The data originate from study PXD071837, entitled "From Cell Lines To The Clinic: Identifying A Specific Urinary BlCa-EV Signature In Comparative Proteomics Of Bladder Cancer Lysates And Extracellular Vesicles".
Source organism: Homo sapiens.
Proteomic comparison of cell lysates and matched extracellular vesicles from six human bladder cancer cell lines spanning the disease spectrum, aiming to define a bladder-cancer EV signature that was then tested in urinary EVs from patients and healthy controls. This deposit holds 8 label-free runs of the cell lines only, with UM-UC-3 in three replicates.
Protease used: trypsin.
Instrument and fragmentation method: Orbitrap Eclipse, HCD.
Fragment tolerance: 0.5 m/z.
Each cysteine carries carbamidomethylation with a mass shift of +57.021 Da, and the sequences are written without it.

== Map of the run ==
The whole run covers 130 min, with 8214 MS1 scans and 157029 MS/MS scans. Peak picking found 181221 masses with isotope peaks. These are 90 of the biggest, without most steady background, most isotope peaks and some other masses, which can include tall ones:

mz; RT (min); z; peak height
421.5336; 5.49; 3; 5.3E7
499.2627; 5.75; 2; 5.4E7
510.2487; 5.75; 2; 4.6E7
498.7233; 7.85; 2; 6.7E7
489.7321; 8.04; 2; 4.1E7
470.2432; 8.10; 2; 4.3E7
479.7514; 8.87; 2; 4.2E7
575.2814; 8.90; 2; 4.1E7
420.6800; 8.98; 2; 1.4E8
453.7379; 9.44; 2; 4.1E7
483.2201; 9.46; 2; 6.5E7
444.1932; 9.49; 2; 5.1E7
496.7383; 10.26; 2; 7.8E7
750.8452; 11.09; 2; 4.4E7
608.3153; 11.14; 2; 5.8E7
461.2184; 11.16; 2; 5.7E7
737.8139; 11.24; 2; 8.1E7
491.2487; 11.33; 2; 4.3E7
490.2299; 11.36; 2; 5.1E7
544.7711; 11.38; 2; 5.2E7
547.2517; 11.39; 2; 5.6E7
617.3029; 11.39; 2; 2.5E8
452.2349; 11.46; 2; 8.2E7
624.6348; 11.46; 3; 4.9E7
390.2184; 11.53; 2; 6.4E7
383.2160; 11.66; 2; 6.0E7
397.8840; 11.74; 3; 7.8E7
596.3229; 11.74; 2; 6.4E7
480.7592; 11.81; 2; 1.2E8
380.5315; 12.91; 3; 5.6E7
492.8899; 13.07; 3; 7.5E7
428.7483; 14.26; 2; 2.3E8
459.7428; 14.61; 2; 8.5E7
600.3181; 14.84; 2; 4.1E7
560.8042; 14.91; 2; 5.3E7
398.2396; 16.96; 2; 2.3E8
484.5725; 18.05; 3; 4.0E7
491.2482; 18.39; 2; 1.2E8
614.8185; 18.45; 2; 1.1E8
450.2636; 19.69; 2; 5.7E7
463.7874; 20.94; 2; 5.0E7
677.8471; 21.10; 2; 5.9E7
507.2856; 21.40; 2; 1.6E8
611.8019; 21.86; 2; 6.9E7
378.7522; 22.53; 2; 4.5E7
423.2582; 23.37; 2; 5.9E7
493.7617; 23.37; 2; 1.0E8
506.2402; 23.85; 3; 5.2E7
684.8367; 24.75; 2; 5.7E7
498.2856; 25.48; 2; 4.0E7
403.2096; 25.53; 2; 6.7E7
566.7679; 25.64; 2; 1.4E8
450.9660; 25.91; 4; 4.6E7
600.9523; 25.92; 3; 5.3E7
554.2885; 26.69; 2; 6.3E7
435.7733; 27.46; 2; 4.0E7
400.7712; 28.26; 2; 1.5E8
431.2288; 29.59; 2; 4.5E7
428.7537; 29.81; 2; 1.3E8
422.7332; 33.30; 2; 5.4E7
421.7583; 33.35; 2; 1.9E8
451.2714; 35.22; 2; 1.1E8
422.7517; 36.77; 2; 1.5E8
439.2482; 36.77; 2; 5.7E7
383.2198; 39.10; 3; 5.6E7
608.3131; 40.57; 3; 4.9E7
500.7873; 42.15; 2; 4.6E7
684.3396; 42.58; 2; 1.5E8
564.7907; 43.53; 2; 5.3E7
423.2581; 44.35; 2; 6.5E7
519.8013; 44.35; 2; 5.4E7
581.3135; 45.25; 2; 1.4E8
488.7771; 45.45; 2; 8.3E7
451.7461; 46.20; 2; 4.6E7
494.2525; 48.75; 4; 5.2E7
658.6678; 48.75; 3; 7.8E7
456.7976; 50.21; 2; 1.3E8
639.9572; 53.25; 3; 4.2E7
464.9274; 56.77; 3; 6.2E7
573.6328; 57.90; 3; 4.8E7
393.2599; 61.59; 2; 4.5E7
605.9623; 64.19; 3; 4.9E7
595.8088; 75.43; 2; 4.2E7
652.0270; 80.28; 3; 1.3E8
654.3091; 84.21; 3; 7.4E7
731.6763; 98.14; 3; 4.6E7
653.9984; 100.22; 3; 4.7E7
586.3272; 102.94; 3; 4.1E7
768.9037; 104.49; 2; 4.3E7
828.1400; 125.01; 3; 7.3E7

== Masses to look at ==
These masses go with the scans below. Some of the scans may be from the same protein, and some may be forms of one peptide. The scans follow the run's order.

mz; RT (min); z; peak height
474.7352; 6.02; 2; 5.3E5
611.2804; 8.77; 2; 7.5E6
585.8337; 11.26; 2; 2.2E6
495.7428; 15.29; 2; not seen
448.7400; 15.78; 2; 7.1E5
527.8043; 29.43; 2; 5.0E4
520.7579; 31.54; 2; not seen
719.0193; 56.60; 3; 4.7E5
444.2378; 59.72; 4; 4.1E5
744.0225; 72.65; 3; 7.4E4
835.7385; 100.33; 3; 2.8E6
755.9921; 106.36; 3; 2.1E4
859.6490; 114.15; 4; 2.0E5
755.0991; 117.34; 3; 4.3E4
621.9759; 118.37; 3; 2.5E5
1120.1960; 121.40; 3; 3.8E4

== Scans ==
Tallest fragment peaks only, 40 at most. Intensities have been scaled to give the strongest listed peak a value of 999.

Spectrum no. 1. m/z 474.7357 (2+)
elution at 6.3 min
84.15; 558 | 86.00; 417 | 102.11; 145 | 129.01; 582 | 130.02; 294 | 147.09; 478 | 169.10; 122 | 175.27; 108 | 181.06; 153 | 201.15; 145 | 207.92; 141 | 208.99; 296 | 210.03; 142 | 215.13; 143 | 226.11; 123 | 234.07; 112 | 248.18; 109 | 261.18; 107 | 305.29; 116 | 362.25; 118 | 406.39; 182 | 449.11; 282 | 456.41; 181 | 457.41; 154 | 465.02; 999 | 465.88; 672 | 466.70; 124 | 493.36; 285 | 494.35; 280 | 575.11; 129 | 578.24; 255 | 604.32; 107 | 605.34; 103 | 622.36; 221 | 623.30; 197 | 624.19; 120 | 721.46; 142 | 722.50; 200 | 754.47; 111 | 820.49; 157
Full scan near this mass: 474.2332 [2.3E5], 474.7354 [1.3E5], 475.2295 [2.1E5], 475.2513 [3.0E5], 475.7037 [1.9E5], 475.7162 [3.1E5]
Rank 1: QEIESTNK
Assignment confidence: very strong, 98%
Other candidates: -
Assignments:
86.00,immonium L/I
129.01,y1-H2O
147.09,y1
261.18,y2
362.25,y3
449.11,y4
578.24,y5
820.49,y7

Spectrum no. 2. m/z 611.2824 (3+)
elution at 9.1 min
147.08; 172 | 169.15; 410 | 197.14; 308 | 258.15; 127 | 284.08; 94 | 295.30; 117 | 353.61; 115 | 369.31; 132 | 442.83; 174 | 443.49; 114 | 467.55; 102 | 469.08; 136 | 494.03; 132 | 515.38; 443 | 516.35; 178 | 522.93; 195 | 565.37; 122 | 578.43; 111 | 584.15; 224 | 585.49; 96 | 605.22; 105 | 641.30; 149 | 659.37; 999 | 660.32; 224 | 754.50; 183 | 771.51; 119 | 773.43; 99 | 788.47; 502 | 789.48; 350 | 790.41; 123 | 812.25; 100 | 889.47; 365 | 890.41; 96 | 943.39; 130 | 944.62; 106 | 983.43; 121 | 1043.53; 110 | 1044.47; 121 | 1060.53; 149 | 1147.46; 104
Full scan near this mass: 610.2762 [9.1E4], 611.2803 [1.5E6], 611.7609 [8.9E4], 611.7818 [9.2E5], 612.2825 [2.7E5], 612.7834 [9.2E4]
Rank 1: PVSGQDTSGNTEGSPAAEK
Assignment confidence: very strong, 99%
Other candidates: -
Assignments:
147.08,y1
169.15,a2
197.14,b2
258.15,y2-H2O or y5^2+
284.08,b3
515.38,y5
516.35,y5 iso1
522.93,b11^2+
565.37,y12-H2O^2+
578.43,b12-H2O^2+
584.15,b6
641.30,y7-H2O
659.37,y7
660.32,y7 iso1
788.47,y8
889.47,y9
890.41,y9 iso1
943.39,b10
1044.47,b11
1060.53,y11
1147.46,y12

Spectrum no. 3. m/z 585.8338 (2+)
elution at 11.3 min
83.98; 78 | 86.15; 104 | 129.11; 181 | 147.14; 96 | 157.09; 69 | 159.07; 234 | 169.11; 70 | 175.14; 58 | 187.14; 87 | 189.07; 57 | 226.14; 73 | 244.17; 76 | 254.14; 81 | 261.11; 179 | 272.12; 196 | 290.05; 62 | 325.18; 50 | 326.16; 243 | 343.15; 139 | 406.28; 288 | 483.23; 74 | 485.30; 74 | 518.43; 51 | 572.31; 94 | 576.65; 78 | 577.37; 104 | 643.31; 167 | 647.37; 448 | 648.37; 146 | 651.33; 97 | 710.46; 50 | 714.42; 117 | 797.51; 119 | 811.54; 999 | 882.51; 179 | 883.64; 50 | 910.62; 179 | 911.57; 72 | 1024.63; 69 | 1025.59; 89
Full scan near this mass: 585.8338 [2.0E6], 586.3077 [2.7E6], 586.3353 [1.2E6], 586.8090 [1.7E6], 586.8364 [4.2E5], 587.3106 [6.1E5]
Rank 1: RPQTLNSINK
Assignment confidence: very strong, 99%
Other candidates: -
Assignments:
86.15,immonium L/I
129.11,a1 or y1-H2O
147.14,y1
226.14,a2
244.17,y2-NH3
254.14,b2
261.11,y2
483.23,b4
710.46,b6
797.51,b7
882.51,a8
910.62,b8
911.57,b8 iso1
1024.63,b9

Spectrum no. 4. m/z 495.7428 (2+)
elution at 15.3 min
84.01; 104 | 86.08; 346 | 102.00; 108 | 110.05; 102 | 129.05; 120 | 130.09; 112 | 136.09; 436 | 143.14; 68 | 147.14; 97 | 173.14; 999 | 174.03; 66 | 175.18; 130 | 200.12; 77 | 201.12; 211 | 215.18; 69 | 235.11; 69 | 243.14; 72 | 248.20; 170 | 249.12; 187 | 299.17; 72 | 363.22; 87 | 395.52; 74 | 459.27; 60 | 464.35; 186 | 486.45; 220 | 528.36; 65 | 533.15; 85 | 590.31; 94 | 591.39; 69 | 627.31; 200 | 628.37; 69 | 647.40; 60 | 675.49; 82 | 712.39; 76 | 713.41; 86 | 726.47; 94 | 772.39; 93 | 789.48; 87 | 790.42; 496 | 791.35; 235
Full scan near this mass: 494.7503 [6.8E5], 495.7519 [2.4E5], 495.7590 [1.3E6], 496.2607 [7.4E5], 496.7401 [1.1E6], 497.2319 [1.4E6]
Rank 1: SLYYTDTK
Assignment confidence: very strong, 99%
Other candidates: -
Assignments:
86.08,immonium L/I
129.05,y1-H2O
136.09,immonium Y
147.14,y1
173.14,a2
201.12,b2
248.20,y2
363.22,y3
464.35,y4
627.31,y5
628.37,b5
772.39,y6-H2O
790.42,y6
791.35,y6 iso1

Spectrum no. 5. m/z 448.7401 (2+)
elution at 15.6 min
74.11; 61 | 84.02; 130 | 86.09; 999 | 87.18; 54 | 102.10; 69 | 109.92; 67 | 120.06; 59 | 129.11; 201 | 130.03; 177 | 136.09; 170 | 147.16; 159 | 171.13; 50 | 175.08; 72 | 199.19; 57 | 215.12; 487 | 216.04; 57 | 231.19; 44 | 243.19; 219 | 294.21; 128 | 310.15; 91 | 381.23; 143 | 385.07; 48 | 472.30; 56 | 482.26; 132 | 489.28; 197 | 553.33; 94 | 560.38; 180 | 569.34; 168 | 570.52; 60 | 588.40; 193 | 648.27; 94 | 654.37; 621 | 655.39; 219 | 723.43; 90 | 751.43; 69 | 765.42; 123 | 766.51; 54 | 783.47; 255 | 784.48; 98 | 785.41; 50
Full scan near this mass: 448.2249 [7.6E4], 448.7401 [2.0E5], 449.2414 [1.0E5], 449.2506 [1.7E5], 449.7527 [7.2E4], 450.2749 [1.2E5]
Rank 1: IETATSFK
Assignment confidence: very strong, 99%
Other candidates: -
Assignments:
120.06,immonium F
129.11,y1-H2O
147.16,y1
215.12,a2
243.19,b2
294.21,y2
381.23,y3
482.26,y4
553.33,y5
654.37,y6
655.39,y6 iso1
765.42,y7-H2O
766.51,y7-H2O iso1
783.47,y7
784.48,y7 iso1

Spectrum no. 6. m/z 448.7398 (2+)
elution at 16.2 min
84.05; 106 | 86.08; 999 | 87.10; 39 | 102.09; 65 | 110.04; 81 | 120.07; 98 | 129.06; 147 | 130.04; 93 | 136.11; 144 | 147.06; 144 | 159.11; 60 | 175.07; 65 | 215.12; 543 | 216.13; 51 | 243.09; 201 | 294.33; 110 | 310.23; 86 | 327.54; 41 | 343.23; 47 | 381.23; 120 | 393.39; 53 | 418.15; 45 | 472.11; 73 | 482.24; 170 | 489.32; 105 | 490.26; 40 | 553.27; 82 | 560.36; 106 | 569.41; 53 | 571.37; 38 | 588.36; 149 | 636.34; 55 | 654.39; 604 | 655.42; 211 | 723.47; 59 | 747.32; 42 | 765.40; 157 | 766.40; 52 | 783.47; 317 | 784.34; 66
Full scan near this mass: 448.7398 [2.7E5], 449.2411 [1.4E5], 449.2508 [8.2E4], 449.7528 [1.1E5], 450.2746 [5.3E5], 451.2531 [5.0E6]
Same precursor as scan 5. The peaks in common include that scan's b2, y1, y2, y3, y4, y5, y6 and y7.
Rank 1: IETATSFK
Assignment confidence: very strong, 99%
Other candidates: -
Assignments:
120.07,immonium F
129.06,y1-H2O
147.06,y1
215.12,a2
243.09,b2
294.33,y2
381.23,y3
482.24,y4
553.27,y5
636.34,y6-H2O
654.39,y6
655.42,y6 iso1
765.40,y7-H2O
783.47,y7
784.34,y7 iso1

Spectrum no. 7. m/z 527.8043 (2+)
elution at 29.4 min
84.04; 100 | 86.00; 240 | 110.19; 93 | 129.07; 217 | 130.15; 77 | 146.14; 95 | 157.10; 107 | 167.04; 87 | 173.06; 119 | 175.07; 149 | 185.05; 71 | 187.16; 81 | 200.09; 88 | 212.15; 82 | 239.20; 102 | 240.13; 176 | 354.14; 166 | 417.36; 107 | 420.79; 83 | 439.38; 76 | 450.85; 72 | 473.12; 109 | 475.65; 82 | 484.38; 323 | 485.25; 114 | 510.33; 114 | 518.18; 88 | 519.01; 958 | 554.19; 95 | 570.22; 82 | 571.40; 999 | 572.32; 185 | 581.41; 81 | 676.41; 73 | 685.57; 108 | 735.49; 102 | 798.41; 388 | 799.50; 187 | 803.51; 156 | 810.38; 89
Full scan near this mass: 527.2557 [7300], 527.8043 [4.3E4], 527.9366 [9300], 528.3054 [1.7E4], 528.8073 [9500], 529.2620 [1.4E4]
Rank 1: QQNISPLVR
Assignment confidence: very strong, 99%
Other candidates: -
Assignments:
86.00,immonium L/I
157.10,y1-H2O
175.07,y1
239.20,b2-H2O
240.13,b2-NH3
354.14,b3-NH3
484.38,y4
485.25,y4 iso1
519.01,prec-H2O^2+
571.40,y5
572.32,y5 iso1
798.41,y7
799.50,y7 iso1

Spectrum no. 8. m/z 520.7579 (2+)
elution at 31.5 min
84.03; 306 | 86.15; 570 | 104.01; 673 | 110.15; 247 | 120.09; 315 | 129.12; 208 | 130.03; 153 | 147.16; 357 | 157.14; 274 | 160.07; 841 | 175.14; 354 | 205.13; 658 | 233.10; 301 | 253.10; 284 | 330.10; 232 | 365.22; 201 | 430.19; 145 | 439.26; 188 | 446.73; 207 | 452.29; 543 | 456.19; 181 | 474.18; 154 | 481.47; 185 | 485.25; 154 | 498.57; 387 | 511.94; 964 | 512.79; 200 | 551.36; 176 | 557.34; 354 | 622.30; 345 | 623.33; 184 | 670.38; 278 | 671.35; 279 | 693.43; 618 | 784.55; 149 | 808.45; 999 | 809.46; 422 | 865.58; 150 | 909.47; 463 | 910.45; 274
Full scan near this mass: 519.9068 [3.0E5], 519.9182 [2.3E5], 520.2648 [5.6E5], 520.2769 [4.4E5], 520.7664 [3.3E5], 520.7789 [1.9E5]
Rank 1: MTDAAVSFAK
Assignment confidence: very strong, 99%
Other candidates: -
Assignments:
120.09,immonium F
129.12,y1-H2O
147.16,y1
205.13,a2
233.10,b2
330.10,b3-H2O
365.22,y3
452.29,y4
511.94,prec-H2O^2+
551.36,y5
622.30,y6
623.33,y6 iso1
693.43,y7
808.45,y8
809.46,y8 iso1
909.47,y9
910.45,y9 iso1

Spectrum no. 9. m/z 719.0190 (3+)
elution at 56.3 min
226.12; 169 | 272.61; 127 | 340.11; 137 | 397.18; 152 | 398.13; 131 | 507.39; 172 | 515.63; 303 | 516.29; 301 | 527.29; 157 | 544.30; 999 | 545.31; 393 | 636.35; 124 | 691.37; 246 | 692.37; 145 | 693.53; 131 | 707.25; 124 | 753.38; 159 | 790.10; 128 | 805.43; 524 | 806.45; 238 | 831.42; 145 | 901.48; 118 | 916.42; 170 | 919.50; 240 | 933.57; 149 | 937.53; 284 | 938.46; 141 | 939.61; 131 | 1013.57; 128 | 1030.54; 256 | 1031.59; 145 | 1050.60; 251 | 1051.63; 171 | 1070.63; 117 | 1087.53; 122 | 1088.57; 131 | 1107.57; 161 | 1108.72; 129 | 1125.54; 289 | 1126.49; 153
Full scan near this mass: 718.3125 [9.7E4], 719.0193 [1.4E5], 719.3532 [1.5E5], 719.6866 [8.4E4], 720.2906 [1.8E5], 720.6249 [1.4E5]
Rank 1: ESVNSHVTTLGPQNFPANDK
Assignment confidence: strong, 90%
Other candidates: -
Assignments:
515.63,y9^2+
527.29,y5-NH3
544.30,y5
545.31,y5 iso1
636.35,b6-H2O
691.37,y6
692.37,y6 iso1
753.38,b7
805.43,y7
916.42,y8-NH3
933.57,y8
937.53,b9-H2O
1013.57,y19^2+
1030.54,y9
1031.59,y9 iso1
1087.53,y10
1107.57,b11-H2O
1108.72,b11-H2O iso1
1125.54,b11
1126.49,b11 iso1

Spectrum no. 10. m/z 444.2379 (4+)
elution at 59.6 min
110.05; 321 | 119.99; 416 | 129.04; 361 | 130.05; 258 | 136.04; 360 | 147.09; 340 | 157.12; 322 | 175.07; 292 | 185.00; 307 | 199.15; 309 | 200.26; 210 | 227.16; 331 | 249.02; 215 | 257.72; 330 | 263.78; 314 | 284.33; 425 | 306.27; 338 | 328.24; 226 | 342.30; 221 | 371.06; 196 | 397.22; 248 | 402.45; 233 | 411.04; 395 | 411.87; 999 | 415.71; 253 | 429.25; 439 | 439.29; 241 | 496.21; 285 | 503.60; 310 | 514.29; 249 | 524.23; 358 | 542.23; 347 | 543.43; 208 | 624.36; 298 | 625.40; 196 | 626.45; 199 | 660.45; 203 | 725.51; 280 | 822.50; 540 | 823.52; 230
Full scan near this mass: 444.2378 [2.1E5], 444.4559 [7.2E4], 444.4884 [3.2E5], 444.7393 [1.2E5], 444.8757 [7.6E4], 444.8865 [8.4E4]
Rank 1: GFHSLPEPSPTGAVIHK
Assignment confidence: very strong, 99%
Other candidates: -
Assignments:
110.05,immonium H
119.99,immonium F
129.04,y1-H2O
147.09,y1
199.15,y3^2+
284.33,y5^2+ or y2
342.30,b3
397.22,y3
411.87,y8^2+
429.25,b4
496.21,y4
503.60,y10^2+
514.29,a5
524.23,y15^3+ or b5-H2O
542.23,b5
624.36,y6
725.51,y7
822.50,y8
823.52,y8 iso1

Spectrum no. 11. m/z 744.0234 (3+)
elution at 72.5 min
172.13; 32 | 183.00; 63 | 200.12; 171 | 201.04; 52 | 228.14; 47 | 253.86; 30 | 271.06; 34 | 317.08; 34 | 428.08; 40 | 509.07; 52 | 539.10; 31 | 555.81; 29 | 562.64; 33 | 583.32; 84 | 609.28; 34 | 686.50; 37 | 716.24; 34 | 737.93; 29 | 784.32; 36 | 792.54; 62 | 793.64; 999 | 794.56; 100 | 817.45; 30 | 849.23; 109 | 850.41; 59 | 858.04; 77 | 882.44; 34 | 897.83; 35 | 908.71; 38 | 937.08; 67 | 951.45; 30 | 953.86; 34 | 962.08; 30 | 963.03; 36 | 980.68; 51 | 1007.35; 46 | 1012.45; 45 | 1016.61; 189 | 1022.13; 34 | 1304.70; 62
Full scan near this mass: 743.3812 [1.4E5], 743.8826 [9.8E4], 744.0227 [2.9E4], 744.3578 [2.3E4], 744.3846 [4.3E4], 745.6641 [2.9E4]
Rank 1: AQASGTEPPSPTHSLGEGGFFR
Assignment confidence: strong, 90%
Other candidates: -
Assignments:
172.13,a2
183.00,b2-NH3
200.12,b2
271.06,b3
583.32,y5
793.64,y15^2+
849.23,y16-H2O^2+ or y16-NH3^2+
858.04,y16^2+
882.44,y8
908.71,y17^2+
937.08,y18^2+
951.45,y9-H2O
980.68,y19^2+
1304.70,y12

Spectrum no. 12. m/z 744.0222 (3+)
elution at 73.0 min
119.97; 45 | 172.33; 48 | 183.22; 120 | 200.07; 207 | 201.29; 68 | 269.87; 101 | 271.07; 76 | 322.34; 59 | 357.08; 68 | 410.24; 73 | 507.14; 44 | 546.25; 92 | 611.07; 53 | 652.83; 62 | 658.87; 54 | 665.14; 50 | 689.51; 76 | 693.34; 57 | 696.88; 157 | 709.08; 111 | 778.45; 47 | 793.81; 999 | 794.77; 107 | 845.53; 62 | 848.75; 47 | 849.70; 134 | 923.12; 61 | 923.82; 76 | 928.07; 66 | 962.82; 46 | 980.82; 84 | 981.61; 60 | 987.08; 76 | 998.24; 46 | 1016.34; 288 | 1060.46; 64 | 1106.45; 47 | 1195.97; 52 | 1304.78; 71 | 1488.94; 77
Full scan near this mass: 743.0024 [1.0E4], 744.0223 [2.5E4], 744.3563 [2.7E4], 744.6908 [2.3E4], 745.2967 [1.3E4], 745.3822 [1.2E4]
Same precursor as scan 11. Recurring here: that scan's b2, y12, y15^2+ and y19^2+.
Rank 1: AQASGTEPPSPTHSLGEGGFFR
Assignment confidence: strong, 90%
Other candidates: -
Assignments:
119.97,immonium F
172.33,a2
183.22,b2-NH3
200.07,b2
322.34,y2
652.83,y12^2+
793.81,y15^2+
928.07,y18-H2O^2+
980.82,y19^2+
1016.34,y20^2+
1304.78,y12
1488.94,y14

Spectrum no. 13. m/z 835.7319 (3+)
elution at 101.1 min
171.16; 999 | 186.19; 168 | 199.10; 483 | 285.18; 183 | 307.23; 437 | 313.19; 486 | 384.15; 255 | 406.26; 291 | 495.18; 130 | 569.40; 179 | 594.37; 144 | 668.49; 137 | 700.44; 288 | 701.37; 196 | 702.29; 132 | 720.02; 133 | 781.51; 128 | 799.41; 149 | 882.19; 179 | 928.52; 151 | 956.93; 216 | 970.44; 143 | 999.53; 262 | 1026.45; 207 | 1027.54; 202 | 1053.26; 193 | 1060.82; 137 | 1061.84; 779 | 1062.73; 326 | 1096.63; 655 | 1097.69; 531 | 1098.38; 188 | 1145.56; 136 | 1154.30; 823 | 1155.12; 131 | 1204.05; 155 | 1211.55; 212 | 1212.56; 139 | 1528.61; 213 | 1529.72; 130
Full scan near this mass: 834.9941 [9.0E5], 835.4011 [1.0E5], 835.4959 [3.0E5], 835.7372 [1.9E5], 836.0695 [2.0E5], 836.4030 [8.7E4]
Rank 1: VVNAPIFHVN[Deamidated]SDDPEAVMYVCK
Assignment confidence: strong, 90%
Other candidates: -
Assignments:
171.16,a2
199.10,b2
285.18,a3 or y4^2+
307.23,y2
313.19,b3
384.15,b4
406.26,y3
569.40,y4
594.37,b6
700.44,y5
781.51,y6-H2O
799.41,y6
999.53,y8
1061.84,y18^2+
1096.63,y9
1097.69,y9 iso1
1154.30,y20^2+
1204.05,y21^2+
1211.55,y10
1212.56,y10 iso1
1528.61,y13
1529.72,y13 iso1

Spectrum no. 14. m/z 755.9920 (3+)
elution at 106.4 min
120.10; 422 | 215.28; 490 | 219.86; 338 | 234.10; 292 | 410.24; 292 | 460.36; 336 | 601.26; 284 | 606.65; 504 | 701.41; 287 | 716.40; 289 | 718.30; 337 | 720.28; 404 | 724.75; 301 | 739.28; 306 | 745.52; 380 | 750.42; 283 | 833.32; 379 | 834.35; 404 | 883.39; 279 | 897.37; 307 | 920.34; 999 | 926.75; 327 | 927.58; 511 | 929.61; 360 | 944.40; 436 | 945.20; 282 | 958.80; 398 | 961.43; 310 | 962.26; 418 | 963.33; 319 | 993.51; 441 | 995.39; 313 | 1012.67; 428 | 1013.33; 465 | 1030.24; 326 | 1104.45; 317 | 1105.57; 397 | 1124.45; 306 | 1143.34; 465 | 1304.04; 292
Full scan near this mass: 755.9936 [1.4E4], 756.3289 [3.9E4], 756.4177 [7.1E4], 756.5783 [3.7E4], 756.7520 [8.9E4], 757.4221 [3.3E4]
Rank 1: KMEDLTM[Oxidation]QMFNMEDDMLK
Assignment confidence: weak, 55%
Other candidates: KM[Oxidation]EDLTMQMFNMEDDMLK - very weak, 30%; KMEDLTMQM[Oxidation]FNMEDDMLK - very weak, 5%
Positional isomers that this scan does not fully resolve.
Assignments under the best match:
120.10,immonium F
701.41,y11^2+ or b6-NH3
718.30,b6
750.42,y6
993.51,b8
995.39,y8
1124.45,b9

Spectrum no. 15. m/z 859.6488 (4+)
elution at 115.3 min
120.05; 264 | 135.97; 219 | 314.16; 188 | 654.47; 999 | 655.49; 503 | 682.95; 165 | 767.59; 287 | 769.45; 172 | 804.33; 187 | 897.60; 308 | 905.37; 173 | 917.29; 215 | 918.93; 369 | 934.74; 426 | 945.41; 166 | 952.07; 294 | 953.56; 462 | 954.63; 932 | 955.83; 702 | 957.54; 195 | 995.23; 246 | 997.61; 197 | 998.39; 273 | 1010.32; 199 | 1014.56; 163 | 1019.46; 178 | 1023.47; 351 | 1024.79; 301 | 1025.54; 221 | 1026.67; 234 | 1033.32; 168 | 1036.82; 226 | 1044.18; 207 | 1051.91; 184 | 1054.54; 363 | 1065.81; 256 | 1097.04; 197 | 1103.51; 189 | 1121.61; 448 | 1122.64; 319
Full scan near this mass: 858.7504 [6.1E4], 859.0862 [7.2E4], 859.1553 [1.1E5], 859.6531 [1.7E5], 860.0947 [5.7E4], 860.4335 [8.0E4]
Rank 1: unknown

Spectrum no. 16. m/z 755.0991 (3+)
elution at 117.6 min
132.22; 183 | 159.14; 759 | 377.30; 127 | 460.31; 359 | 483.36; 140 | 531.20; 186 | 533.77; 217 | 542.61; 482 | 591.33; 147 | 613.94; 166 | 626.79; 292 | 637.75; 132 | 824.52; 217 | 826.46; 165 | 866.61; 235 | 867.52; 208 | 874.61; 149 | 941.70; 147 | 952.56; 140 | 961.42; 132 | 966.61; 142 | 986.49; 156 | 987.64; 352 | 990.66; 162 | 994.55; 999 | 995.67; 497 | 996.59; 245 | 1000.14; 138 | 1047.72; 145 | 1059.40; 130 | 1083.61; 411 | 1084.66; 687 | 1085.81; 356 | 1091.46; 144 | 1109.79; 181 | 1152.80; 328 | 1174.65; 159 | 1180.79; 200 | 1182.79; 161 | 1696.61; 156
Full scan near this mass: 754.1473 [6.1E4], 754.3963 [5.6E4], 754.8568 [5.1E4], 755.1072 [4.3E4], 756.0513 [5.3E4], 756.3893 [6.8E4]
Rank 1: RPLVTADIQWPNGITLDLIK
Assignment confidence: strong, 90%
Other candidates: -
Assignments:
159.14,immonium W
377.30,b7^2+
533.77,y10-H2O^2+ or y10-NH3^2+
542.61,y10^2+
626.79,y11-H2O^2+ or y11-NH3^2+
866.61,b8
966.61,a9
986.49,y9
994.55,b9
995.67,b9 iso1
1059.40,b19^2+
1083.61,y10
1180.79,b10

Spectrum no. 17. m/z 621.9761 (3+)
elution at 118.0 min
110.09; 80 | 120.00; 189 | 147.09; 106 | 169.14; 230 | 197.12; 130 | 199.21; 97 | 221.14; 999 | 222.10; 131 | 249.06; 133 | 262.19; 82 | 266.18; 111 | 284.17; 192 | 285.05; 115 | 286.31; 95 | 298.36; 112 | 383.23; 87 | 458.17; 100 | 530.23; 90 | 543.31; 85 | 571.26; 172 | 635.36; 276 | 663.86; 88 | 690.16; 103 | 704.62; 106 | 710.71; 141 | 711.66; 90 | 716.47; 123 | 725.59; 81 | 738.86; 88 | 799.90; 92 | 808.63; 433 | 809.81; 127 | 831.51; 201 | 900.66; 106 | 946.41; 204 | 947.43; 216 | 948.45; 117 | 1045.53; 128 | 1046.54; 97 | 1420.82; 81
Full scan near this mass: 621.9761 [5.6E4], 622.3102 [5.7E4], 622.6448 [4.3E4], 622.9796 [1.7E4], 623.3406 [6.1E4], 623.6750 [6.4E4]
Rank 1: TFPVTCLVDDWFVHK
Assignment confidence: very strong, 99%
Other candidates: -
Assignments:
110.09,immonium H
120.00,immonium F
147.09,y1
221.14,a2
249.06,b2
266.18,y2-H2O
284.17,y2
383.23,y3
530.23,y4
571.26,y9-NH3^2+ or y9-H2O^2+
710.71,y11^2+
716.47,y5
808.63,y13^2+
831.51,y6
946.41,y7
1045.53,y8
1046.54,y8 iso1

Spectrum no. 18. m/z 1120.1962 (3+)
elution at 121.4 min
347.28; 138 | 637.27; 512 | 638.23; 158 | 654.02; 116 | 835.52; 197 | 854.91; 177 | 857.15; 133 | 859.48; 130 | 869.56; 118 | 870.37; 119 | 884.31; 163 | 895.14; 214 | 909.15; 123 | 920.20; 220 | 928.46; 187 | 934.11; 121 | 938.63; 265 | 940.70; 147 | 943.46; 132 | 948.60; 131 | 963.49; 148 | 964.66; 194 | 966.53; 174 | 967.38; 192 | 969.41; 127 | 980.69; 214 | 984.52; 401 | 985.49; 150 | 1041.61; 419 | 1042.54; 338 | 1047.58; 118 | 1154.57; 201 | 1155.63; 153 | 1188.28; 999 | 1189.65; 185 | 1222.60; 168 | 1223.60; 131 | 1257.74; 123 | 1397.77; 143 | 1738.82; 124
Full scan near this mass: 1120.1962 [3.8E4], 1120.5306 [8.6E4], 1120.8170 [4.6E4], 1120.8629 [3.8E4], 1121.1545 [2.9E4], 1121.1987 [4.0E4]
Rank 1: AFFGTMDTLPPPTEDPMINEIGQFQSFAEK
Assignment confidence: weak, 60%
Other candidates: -
Assignments:
347.28,y3
637.27,b6-H2O
638.23,b6-H2O iso1
859.48,b16^2+
870.37,y15^2+
966.53,b9-H2O or y8-H2O
984.52,y8 or b9
1041.61,y9
1154.57,y10
1155.63,y10 iso1
1188.28,y21^2+ or b22^2+
1257.74,b12-H2O
1397.77,y12
1738.82,y15

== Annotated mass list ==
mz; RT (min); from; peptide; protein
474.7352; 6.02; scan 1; QEIESTNK; ITSN1
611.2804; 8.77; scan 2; PVSGQDTSGNTEGSPAAEK; CLCC1
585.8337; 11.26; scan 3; RPQTLNSINK; MBOAT1
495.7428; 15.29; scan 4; SLYYTDTK; SLC25A35
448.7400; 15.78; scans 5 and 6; IETATSFK; MBOAT1
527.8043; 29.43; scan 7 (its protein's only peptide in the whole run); QQNISPLVR; TNFSF10 (rests on one peptide)
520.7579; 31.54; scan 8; MTDAAVSFAK; SLC25A5
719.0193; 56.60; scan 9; ESVNSHVTTLGPQNFPANDK; DNAJC10
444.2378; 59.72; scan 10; GFHSLPEPSPTGAVIHK; MBOAT1
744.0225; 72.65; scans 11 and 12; AQASGTEPPSPTHSLGEGGFFR; ADAMTSL4
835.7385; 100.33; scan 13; VVNAPIFHVN[Deamidated]SDDPEAVMYVCK; OGDH
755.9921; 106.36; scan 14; KMEDLTM[Oxidation]QMFNMEDDMLK (site uncertain); IKBIP
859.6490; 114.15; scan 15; not assigned; -
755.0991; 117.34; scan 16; RPLVTADIQWPNGITLDLIK; VLDLR
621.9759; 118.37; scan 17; TFPVTCLVDDWFVHK; MBOAT1
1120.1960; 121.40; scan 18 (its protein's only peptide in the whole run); AFFGTMDTLPPPTEDPMINEIGQFQSFAEK (uncertain); SLC35G2, if the peptide is right (rests on one peptide)

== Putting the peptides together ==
- Scans 3, 5, 6, 10 and 17: 4 peptides of Membrane-bound glycerophospholipid O-acyltransferase 1 (MBOAT1, Q6ZNC8). These scans cover residues 228-244, 261-275, 336-343 and 482-491 of its 495 residues.